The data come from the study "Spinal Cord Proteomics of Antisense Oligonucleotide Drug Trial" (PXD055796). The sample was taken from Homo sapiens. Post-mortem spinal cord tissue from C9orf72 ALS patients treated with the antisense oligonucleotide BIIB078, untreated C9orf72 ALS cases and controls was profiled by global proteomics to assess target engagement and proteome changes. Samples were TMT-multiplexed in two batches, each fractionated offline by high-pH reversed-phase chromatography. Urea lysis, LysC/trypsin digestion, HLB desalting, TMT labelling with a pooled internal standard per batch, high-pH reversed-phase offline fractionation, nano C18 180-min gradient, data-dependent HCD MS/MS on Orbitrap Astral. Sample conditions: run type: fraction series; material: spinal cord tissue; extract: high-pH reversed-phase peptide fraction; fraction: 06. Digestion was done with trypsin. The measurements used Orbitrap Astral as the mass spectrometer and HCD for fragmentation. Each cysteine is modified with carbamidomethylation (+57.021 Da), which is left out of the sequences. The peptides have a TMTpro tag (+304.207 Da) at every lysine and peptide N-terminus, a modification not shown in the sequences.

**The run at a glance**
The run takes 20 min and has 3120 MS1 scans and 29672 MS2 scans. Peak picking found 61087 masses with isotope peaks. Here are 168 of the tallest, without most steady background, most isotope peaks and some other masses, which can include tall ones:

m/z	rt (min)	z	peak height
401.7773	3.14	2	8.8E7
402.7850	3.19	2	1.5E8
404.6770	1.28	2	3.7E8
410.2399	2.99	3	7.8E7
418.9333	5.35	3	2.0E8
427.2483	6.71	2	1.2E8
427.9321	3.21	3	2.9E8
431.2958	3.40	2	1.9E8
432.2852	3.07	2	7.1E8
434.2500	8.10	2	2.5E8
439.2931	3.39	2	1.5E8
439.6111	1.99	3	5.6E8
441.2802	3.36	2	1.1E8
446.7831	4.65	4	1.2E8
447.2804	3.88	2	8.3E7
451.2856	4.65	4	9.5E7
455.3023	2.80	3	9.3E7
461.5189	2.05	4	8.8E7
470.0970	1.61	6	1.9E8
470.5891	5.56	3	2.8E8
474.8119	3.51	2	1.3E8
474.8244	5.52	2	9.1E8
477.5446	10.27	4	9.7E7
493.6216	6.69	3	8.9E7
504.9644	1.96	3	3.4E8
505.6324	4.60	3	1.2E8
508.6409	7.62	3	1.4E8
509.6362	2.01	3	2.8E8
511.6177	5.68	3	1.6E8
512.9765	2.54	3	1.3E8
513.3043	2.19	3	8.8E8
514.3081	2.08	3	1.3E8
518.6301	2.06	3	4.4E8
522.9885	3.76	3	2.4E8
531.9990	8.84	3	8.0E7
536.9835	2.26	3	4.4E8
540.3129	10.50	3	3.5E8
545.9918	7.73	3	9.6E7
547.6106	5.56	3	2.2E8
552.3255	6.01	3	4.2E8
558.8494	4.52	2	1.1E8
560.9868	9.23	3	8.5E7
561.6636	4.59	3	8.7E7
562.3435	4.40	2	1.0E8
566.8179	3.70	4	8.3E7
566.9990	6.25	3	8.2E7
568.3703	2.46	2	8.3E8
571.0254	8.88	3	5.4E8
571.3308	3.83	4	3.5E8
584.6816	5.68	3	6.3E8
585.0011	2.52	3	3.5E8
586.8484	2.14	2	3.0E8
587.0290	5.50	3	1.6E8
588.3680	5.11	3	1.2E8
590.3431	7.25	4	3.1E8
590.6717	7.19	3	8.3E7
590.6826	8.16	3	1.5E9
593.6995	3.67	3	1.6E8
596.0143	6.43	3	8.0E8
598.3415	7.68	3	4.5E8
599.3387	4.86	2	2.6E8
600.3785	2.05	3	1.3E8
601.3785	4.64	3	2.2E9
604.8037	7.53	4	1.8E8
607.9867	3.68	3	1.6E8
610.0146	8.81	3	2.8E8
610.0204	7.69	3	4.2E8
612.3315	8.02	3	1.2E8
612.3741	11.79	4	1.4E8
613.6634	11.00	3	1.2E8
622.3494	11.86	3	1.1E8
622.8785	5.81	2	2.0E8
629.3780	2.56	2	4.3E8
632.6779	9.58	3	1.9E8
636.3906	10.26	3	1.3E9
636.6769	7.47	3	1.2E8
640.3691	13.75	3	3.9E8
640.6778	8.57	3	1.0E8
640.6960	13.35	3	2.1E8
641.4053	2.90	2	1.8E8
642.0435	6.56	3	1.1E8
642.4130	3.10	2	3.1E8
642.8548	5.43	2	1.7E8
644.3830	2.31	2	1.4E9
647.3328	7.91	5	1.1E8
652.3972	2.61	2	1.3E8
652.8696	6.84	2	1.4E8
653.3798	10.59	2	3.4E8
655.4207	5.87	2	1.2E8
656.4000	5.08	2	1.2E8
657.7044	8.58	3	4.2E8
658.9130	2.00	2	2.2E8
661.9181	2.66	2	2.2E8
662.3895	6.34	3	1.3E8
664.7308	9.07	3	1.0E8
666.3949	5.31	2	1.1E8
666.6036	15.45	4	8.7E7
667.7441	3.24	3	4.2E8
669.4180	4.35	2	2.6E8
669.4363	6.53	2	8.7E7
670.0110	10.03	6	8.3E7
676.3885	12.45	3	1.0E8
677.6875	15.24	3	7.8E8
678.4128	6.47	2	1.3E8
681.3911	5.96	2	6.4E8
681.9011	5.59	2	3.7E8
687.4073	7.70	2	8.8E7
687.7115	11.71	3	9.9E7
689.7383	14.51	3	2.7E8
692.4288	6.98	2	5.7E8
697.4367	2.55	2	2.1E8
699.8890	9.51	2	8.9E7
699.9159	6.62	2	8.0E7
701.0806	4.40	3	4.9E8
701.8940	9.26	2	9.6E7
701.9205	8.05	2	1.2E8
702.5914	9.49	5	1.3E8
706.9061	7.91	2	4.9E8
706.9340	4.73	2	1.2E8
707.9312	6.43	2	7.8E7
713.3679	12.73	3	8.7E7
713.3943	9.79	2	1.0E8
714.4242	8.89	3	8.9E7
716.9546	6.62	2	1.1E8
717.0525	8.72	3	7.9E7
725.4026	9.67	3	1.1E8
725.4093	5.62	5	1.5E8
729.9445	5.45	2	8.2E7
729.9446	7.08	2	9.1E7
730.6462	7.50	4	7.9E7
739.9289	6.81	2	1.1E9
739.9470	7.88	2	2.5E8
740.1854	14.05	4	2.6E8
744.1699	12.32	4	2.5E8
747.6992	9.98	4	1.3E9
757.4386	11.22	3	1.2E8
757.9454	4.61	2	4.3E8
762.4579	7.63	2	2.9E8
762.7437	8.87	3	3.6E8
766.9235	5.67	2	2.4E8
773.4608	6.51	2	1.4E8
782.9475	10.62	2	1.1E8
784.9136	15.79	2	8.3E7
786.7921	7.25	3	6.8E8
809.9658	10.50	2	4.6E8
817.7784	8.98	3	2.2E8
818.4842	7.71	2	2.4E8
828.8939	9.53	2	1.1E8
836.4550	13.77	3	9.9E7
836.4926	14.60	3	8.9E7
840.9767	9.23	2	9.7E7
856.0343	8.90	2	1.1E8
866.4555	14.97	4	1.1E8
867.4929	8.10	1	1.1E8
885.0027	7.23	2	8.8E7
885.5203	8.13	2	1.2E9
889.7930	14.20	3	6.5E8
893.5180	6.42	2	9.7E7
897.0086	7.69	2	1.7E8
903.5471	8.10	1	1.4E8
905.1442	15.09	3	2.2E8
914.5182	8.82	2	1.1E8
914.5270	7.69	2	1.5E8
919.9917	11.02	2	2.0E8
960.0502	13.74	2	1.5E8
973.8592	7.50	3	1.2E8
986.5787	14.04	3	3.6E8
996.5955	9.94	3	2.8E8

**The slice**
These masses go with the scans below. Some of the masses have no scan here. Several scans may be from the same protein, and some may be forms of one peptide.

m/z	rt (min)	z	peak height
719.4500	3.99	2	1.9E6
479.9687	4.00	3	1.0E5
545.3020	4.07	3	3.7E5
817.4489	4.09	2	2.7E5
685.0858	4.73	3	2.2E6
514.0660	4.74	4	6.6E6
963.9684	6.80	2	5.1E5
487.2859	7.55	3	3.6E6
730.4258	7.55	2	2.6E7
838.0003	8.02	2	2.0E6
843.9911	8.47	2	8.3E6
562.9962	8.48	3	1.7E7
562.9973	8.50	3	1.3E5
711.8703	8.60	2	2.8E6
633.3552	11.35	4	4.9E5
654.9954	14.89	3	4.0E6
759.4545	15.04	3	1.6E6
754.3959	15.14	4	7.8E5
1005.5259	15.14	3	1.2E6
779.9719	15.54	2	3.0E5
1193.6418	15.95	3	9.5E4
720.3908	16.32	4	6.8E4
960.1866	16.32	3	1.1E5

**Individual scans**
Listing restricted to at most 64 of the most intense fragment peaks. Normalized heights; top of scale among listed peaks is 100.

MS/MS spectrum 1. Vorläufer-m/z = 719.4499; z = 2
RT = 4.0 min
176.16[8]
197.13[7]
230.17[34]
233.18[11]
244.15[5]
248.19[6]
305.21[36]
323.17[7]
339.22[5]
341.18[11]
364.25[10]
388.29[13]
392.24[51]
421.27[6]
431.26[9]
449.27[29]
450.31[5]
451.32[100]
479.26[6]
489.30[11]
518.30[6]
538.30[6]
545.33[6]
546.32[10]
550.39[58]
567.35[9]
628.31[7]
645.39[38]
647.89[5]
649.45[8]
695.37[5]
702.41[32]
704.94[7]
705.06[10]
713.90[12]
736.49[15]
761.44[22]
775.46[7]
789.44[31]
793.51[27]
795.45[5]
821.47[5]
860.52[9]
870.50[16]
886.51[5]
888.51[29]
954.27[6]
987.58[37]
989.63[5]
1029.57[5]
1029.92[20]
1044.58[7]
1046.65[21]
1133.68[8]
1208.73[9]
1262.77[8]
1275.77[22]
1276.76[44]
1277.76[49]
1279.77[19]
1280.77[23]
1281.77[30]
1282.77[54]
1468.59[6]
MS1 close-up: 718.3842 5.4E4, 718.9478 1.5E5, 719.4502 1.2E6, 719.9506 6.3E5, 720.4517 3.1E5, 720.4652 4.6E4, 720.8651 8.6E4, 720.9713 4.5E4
Putative peptide: SGPVGSVVK [99%]
Source protein: Erbin (ERBIN, Q96RT1)
Assignments: 451.32 = y1, 550.39 = y2, 649.45 = y3, 736.49 = y4, 793.51 = y5, 989.63 = y7, 1046.65 = y8, 392.24 = b1, 449.27 = b2, 546.32 = b3, 645.39 = b4, 702.41 = b5, 789.44 = b6, 888.51 = b7, 987.58 = b8, 431.26 = b2-H2O, 870.50 = b7-H2O, 364.25 = a1, 421.27 = a2, 761.44 = a6, 860.52 = a7, 197.13 = int. PV, 341.18 = int. PVGS, 305.21 = intact tag

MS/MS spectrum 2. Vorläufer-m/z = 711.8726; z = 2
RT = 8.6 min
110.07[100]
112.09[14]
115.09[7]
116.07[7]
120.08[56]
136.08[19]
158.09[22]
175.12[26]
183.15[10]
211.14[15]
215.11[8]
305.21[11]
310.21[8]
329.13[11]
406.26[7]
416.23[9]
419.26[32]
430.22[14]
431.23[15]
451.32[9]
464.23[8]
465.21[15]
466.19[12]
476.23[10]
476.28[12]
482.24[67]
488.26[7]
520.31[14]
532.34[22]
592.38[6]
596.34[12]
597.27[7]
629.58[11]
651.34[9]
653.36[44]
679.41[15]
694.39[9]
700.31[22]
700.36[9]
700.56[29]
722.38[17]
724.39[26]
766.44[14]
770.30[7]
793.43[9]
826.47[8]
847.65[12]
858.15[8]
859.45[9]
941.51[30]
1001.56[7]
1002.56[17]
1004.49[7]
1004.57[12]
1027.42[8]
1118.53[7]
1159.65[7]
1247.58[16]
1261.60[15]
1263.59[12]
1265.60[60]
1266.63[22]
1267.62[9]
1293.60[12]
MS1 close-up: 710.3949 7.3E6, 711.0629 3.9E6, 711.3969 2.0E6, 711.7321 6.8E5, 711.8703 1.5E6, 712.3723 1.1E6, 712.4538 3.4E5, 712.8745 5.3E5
Putative peptide: NIFFDYSGR [99%]
Source protein: Cytoplasmic dynein 1 intermediate chain 2 (DYNC1I2, Q13409)
Assignments: 175.12 = y1, 482.24 = y4, 597.27 = y5, 1004.49 = y8, 419.26 = b1, 532.34 = b2, 679.41 = b3, 826.47 = b4, 941.51 = b5, 158.09 = y1-NH3, 215.11 = y2-NH3, 464.23 = y4-H2O, 465.21 = y4-NH3, 112.09 = immonium R-NH3, 120.08 = immonium F, 136.08 = immonium Y, 305.21 = intact tag

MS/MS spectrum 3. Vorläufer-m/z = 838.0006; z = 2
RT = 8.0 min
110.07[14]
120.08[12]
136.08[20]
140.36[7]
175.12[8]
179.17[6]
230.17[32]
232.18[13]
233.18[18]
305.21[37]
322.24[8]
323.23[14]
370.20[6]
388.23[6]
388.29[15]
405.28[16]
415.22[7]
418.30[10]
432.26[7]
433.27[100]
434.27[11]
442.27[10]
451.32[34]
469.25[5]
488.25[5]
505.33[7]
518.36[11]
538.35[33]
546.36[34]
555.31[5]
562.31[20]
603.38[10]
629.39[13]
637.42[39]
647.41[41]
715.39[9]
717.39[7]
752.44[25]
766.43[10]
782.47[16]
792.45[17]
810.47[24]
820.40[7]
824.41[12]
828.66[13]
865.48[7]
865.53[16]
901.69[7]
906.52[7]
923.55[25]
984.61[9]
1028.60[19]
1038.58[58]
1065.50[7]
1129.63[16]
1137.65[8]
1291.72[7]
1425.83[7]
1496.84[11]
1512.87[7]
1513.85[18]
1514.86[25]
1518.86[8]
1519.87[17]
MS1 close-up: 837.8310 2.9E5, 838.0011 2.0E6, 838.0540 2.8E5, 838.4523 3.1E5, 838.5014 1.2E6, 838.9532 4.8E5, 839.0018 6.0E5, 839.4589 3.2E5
Putative peptide: QLTYLDVSK [99%]
Source protein: Erbin (ERBIN, Q96RT1)
Assignments: 451.32 = y1, 538.35 = y2, 637.42 = y3, 752.44 = y4, 865.53 = y5, 1028.60 = y6, 1129.63 = y7, 433.27 = b1, 546.36 = b2, 647.41 = b3, 810.47 = b4, 923.55 = b5, 1038.58 = b6, 1137.65 = b7, 629.39 = b3-H2O, 792.45 = b4-H2O, 906.52 = b5-NH3, 405.28 = a1, 518.36 = a2, 782.47 = a4, 415.22 = int. LDVS, 136.08 = immonium Y, 305.21 = intact tag

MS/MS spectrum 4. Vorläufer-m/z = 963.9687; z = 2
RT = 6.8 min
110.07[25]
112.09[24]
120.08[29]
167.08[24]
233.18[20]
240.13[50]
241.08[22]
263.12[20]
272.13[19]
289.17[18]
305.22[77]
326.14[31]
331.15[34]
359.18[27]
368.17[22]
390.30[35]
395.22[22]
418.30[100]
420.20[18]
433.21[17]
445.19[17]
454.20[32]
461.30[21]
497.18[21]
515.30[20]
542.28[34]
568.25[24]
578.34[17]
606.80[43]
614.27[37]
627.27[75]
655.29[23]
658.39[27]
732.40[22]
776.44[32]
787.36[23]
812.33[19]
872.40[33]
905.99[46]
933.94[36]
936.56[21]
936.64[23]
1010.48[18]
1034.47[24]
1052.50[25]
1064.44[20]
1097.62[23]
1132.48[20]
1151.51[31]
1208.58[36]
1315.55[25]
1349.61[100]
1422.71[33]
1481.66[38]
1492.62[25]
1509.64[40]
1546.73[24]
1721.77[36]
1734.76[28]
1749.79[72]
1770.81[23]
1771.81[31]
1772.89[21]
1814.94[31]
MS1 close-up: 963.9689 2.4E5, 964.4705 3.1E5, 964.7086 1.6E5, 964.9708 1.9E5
Putative peptide: ICPTPNNQFMMGGR [90%]
Source protein: Ras GTPase-activating protein 1 (RASA1, P20936)
Assignments: 289.17 = y3, 420.20 = y4, 1151.51 = y10, 1349.61 = y12, 1509.64 = y13, 418.30 = b1, 578.34 = b2, 776.44 = b4, 272.13 = y3-NH3, 1492.62 = y13-NH3, 390.30 = a1, 326.14 = int. PNN, 454.20 = int. PNNQ, 112.09 = immonium R-NH3, 120.08 = immonium F

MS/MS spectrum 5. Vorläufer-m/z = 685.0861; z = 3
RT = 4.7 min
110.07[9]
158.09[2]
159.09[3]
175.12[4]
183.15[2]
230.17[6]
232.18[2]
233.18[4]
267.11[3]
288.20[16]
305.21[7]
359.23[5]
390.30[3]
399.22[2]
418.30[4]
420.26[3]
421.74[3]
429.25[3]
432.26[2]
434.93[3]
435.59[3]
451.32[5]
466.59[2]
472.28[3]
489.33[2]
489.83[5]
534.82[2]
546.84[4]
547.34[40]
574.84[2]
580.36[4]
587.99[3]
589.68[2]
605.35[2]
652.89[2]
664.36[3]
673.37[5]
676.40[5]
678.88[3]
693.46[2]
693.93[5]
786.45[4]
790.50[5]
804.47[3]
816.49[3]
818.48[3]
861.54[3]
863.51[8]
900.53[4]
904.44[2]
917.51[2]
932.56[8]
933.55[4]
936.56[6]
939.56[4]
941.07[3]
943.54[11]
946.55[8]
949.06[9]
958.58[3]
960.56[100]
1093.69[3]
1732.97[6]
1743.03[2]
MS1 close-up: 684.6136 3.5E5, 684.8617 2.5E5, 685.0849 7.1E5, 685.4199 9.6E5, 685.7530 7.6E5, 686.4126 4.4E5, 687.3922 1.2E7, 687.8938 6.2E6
Putative peptide: LKQDPPVIHELR [99%]
Source protein: DnaJ homolog subfamily B member 4 (DNAJB4, Q9UDY4)
Assignments: 175.12 = y1, 288.20 = y2, 863.51 = y7, 432.26 = y7++, 960.56 = y8, 818.48 = y11++, 418.30 = b1, 489.83 = b3++, 1093.69 = b4, 547.34 = b4++, 693.93 = b7++, 158.09 = y1-NH3, 943.54 = y8-NH3, 472.28 = y8-NH3++, 390.30 = a1, 267.11 = int. HE, 673.37 = int. PPVIHE, 110.07 = immonium H, 305.21 = intact tag

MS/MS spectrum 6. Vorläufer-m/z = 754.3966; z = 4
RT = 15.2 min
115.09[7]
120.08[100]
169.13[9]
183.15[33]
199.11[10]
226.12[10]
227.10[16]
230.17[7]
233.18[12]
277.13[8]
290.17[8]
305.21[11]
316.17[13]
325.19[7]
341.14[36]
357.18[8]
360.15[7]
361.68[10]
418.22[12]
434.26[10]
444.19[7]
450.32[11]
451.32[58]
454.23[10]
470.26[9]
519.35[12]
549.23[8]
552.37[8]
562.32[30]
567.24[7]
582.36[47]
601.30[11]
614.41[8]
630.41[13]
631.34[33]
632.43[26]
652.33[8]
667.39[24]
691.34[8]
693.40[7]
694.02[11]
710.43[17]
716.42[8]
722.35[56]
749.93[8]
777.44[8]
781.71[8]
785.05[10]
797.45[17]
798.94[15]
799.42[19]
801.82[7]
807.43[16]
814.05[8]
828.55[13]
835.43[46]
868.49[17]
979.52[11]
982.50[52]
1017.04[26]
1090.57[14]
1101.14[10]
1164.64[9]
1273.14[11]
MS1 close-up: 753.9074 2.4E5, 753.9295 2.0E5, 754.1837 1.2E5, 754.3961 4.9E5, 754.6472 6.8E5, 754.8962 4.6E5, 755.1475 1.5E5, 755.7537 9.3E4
Putative peptide: EQCLFPLPEPQDLFQASQMK [99%]
Source protein: Formin-2 (FMN2, Q9NZ56)
Assignments: 451.32 = y1, 582.36 = y2, 710.43 = y3, 797.45 = y4, 868.49 = y5, 1017.04 = y15++, 1090.57 = y16++, 434.26 = b1, 562.32 = b2, 722.35 = b3, 835.43 = b4, 982.50 = b5, 693.40 = y3-NH3, 979.52 = y6-NH3, 807.43 = a4, 199.11 = int. PE-CO, 226.12 = int. PQ, 227.10 = int. PE, 341.14 = int. PQD, 357.18 = int. QDL, 454.23 = int. PQDL, 567.24 = int. PEPQD, 601.30 = int. PQDLF, 120.08 = immonium F, 305.21 = intact tag

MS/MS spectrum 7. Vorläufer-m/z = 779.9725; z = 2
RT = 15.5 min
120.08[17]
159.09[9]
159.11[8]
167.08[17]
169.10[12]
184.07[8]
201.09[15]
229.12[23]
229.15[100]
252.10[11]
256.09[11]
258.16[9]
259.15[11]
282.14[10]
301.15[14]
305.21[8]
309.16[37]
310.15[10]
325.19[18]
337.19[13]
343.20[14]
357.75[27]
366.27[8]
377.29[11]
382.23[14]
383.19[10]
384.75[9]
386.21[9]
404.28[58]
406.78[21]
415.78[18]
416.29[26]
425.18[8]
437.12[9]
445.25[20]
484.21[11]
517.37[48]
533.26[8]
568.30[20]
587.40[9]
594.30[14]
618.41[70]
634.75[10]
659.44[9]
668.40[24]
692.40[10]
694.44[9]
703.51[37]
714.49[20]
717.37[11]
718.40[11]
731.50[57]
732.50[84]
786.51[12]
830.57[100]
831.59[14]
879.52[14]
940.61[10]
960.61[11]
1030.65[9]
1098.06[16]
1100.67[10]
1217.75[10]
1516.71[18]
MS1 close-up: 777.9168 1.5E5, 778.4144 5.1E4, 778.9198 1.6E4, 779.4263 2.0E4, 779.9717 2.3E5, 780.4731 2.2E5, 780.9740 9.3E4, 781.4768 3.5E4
Putative peptide: VLTIVEASVNPI [99%]
Source protein: Erbin (ERBIN, Q96RT1)
Assignments: 229.15 = y2, 343.20 = y3, 404.28 = b1, 517.37 = b2, 618.41 = b3, 731.50 = b4, 830.57 = b5, 1030.65 = b7, 325.19 = y3-H2O, 703.51 = a4, 305.21 = intact tag

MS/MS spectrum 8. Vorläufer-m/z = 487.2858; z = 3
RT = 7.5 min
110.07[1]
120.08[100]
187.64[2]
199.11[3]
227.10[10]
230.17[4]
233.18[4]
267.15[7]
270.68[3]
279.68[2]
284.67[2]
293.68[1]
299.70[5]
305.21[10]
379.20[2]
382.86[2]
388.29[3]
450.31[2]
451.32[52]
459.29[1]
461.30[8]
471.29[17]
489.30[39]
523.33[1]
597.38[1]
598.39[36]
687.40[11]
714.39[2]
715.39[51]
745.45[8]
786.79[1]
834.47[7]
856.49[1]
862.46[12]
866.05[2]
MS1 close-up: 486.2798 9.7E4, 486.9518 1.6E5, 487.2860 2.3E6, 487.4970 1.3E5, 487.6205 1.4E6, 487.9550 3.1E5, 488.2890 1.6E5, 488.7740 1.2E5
Putative peptide: PSPEFFK [95%]
Source protein: Phospholysine phosphohistidine inorganic pyrophosphate phosphatase (LHPP, Q9H008)
Assignments: 451.32 = y1, 598.39 = y2, 299.70 = y2++, 745.45 = y3, 489.30 = b2, 715.39 = b4, 862.46 = b5, 856.49 = y4-H2O, 471.29 = b2-H2O, 461.30 = a2, 687.40 = a4, 834.47 = a5, 199.11 = int. PE-CO, 227.10 = int. PE, 120.08 = immonium F, 305.21 = intact tag

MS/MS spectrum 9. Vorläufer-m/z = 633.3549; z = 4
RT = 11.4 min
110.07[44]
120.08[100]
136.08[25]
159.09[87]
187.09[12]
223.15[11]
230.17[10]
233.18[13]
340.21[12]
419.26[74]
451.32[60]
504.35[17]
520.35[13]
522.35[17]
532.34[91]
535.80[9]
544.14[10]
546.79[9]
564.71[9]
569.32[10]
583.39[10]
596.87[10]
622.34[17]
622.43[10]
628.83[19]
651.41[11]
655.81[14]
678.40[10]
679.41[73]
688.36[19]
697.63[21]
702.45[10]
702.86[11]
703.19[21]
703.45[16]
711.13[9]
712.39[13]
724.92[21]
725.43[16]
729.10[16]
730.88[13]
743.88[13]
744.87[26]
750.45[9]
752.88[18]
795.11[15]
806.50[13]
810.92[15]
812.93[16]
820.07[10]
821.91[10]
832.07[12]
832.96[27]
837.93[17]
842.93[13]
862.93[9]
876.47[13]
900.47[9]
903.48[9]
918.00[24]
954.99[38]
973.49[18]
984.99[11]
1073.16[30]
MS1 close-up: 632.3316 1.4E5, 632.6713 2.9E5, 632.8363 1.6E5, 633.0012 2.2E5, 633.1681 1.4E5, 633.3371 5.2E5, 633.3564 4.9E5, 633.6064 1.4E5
Putative peptide: NIFWTDSNLDRIEVAK via the M+1 peak [99%]
Source protein: Nidogen-1 (NID1, P14543)
Assignments: 451.32 = y1, 522.35 = y2, 724.92 = y10++, 832.96 = y12++, 419.26 = b1, 532.34 = b2, 679.41 = b3, 954.99 = b13++, 504.35 = a2, 651.41 = a3, 120.08 = immonium F, 159.09 = immonium W

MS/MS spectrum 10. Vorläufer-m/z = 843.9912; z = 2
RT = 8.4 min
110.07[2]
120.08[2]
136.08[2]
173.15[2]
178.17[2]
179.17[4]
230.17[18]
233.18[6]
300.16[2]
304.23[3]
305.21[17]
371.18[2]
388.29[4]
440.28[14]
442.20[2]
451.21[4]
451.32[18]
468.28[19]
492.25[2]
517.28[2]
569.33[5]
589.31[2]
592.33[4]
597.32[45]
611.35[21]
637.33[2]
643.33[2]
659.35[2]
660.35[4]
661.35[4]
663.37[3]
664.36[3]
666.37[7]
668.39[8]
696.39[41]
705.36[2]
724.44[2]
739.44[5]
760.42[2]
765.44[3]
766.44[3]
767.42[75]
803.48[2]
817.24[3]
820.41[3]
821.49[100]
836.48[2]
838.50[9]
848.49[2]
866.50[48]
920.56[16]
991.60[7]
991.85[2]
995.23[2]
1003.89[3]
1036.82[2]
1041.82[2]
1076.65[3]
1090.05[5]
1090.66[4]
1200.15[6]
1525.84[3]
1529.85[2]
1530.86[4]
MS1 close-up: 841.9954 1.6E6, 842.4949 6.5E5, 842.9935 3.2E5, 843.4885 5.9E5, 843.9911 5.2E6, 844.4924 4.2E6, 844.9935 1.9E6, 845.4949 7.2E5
Putative peptide: YEVAVPLCK [99%]
Source protein: Kinesin light chain 1 (KLC1, Q07866) (or a close relative)
Assignments: 451.32 = y1, 611.35 = y2, 724.44 = y3, 821.49 = y4, 920.56 = y5, 991.60 = y6, 1090.66 = y7, 468.28 = b1, 597.32 = b2, 696.39 = b3, 767.42 = b4, 866.50 = b5, 803.48 = y4-H2O, 848.49 = b5-H2O, 440.28 = a1, 569.33 = a2, 668.39 = a3, 838.50 = a5, 300.16 = int. EVA, 371.18 = int. PLC, 136.08 = immonium Y, 305.21 = intact tag

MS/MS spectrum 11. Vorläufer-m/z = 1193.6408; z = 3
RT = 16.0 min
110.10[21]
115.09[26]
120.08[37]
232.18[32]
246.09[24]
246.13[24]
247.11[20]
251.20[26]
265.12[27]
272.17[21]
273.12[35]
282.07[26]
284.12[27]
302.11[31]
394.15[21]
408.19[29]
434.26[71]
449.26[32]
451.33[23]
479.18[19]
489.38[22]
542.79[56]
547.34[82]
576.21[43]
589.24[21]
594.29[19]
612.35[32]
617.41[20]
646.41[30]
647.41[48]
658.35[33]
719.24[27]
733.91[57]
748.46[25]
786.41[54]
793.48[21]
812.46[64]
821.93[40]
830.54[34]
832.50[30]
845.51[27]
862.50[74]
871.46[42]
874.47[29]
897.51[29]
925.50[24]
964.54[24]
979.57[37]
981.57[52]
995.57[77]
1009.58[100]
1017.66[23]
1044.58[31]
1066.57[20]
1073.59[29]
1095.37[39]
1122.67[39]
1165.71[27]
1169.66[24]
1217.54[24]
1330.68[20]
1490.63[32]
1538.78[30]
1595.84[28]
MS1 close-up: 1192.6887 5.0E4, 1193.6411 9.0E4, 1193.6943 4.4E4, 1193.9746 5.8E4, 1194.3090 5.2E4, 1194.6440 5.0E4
Putative peptide: ESHPGLFPPTFGAVAPFLADLDTTDGLGK [90%]
Source protein: Nidogen-1 (NID1, P14543)
Assignments: 451.33 = y1, 793.48 = y5, 995.57 = y7, 612.35 = y9++, 434.26 = b1, 658.35 = b3, 925.50 = b6, 786.41 = b12++, 821.93 = b13++, 871.46 = b14++, 897.51 = a6, 120.08 = immonium F

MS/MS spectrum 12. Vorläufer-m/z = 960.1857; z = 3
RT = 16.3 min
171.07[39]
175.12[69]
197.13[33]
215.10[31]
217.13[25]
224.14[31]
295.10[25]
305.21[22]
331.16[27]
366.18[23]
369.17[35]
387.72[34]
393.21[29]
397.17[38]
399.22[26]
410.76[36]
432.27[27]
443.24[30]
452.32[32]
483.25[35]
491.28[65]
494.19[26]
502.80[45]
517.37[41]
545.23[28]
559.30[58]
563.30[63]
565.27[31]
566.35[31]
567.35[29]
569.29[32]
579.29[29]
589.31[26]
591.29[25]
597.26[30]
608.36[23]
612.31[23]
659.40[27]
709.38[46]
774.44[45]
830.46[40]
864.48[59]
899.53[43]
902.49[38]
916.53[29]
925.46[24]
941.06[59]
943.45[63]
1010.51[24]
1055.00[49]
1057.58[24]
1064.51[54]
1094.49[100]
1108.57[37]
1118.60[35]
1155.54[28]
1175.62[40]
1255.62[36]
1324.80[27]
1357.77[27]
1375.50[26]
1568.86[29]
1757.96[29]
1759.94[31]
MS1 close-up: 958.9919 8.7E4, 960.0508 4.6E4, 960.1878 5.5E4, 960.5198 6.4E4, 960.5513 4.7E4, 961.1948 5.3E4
Putative peptide: ADGYVDNLAEAVDLLLQHADK [90%]
Source protein: Phospholysine phosphohistidine inorganic pyrophosphate phosphatase (LHPP, Q9H008)
Assignments: 566.35 = y2, 774.44 = y4, 387.72 = y4++, 902.49 = y5, 491.28 = b2, 925.46 = b6, 443.24 = y5-NH3++, 305.21 = intact tag

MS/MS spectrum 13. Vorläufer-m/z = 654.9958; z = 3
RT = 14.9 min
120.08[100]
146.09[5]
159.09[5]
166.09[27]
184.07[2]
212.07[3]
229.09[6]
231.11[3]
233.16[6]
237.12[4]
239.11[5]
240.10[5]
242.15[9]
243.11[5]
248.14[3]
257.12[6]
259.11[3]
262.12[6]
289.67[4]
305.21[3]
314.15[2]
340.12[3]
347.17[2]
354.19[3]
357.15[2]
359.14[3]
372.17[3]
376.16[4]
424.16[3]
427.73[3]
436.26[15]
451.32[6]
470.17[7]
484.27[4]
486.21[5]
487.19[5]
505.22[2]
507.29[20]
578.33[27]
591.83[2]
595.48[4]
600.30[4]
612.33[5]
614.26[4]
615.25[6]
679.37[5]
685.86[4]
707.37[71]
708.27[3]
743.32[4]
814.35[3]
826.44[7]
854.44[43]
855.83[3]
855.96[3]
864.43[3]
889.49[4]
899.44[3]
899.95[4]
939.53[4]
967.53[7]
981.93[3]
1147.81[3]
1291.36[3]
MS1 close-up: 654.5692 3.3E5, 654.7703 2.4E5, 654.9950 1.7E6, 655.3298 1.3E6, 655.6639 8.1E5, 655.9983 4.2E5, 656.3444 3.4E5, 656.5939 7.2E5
Putative peptide: MAAEFIQQFNNQAF [99%]
Source protein: Vesicle-fusing ATPase (NSF, P46459)
Assignments: 166.09 = y1, 237.12 = y2, 436.26 = b1, 507.29 = b2, 578.33 = b3, 707.37 = b4, 854.44 = b5, 967.53 = b6, 347.17 = y3-H2O, 679.37 = a4, 826.44 = a5, 939.53 = a6, 229.09 = int. NN, 242.15 = int. IQ, 243.11 = int. NQ, 257.12 = int. QQ, 262.12 = int. FN, 357.15 = int. NNQ, 376.16 = int. FNN, 120.08 = immonium F, 305.21 = intact tag

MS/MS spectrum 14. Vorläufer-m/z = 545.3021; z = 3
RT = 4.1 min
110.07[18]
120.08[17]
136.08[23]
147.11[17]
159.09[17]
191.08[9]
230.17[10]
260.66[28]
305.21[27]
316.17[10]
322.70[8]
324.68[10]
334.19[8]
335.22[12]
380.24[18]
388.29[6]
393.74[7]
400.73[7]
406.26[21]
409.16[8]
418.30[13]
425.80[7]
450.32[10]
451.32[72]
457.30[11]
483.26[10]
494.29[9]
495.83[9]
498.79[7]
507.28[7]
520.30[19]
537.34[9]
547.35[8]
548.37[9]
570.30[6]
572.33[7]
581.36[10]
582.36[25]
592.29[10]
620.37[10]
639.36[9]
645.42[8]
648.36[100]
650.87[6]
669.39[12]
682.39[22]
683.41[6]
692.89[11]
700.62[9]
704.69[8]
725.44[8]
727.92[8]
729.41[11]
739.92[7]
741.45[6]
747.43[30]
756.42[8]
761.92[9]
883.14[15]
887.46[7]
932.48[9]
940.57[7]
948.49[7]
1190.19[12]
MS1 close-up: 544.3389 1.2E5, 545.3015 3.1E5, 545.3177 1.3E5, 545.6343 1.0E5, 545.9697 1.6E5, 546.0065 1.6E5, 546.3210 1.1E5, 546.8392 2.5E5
Putative peptide: TNQVMSSMK [99%]
Source protein: RUN and FYVE domain-containing protein 1 (RUFY1, Q96T51)
Assignments: 451.32 = y1, 582.36 = y2, 669.39 = y3, 756.42 = y4, 887.46 = y5, 406.26 = b1, 520.30 = b2, 648.36 = b3, 747.43 = b4, 729.41 = b4-H2O, 620.37 = a3, 305.21 = intact tag

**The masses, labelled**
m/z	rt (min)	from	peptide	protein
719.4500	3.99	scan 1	SGPVGSVVK	ERBIN
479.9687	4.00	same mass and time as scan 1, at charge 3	SGPVGSVVK	ERBIN
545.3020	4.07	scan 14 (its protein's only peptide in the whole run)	TNQVMSSMK	RUFY1 (rests on one peptide)
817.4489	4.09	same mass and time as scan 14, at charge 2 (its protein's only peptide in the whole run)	TNQVMSSMK	RUFY1 (rests on one peptide)
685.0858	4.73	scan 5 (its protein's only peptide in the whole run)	LKQDPPVIHELR	DNAJB4 (rests on one peptide)
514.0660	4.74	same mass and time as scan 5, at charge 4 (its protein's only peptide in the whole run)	LKQDPPVIHELR	DNAJB4 (rests on one peptide)
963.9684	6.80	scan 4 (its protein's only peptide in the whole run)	ICPTPNNQFMMGGR	RASA1 (rests on one peptide)
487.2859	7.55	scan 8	PSPEFFK	LHPP
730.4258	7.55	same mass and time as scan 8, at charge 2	PSPEFFK	LHPP
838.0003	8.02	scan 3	QLTYLDVSK	ERBIN
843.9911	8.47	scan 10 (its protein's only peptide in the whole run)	YEVAVPLCK	KLC1 (or a close relative) (rests on one peptide)
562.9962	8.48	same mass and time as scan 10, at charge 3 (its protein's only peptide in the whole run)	YEVAVPLCK	KLC1 (or a close relative) (rests on one peptide)
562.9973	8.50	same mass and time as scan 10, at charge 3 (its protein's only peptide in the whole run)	YEVAVPLCK	KLC1 (or a close relative) (rests on one peptide)
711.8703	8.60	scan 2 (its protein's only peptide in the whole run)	NIFFDYSGR	DYNC1I2 (rests on one peptide)
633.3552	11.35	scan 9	NIFWTDSNLDRIEVAK via the M+1 peak	NID1
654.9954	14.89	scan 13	MAAEFIQQFNNQAF	NSF
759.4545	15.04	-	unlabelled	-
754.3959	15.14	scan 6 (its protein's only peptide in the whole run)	EQCLFPLPEPQDLFQASQMK	FMN2 (rests on one peptide)
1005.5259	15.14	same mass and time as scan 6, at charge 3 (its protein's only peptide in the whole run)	EQCLFPLPEPQDLFQASQMK	FMN2 (rests on one peptide)
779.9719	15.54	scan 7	VLTIVEASVNPI	ERBIN
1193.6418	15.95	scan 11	ESHPGLFPPTFGAVAPFLADLDTTDGLGK	NID1
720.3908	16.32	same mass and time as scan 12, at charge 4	ADGYVDNLAEAVDLLLQHADK	LHPP
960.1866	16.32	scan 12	ADGYVDNLAEAVDLLLQHADK	LHPP

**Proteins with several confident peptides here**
- Scans 1, 3 and 7: 3 peptides of Erbin (ERBIN, Q96RT1). These scans cover residues 116-127, 231-239 and 861-869 of its 1412 residues.
- Scans 8 and 12: 2 peptides of Phospholysine phosphohistidine inorganic pyrophosphate phosphatase (LHPP, Q9H008). These scans cover residues 190-196 and 250-270 of its 270 residues.
- Scans 9 and 11: 2 peptides of Nidogen-1 (NID1, P14543). These scans cover residues 91-119 and 1034-1049 of its 1247 residues.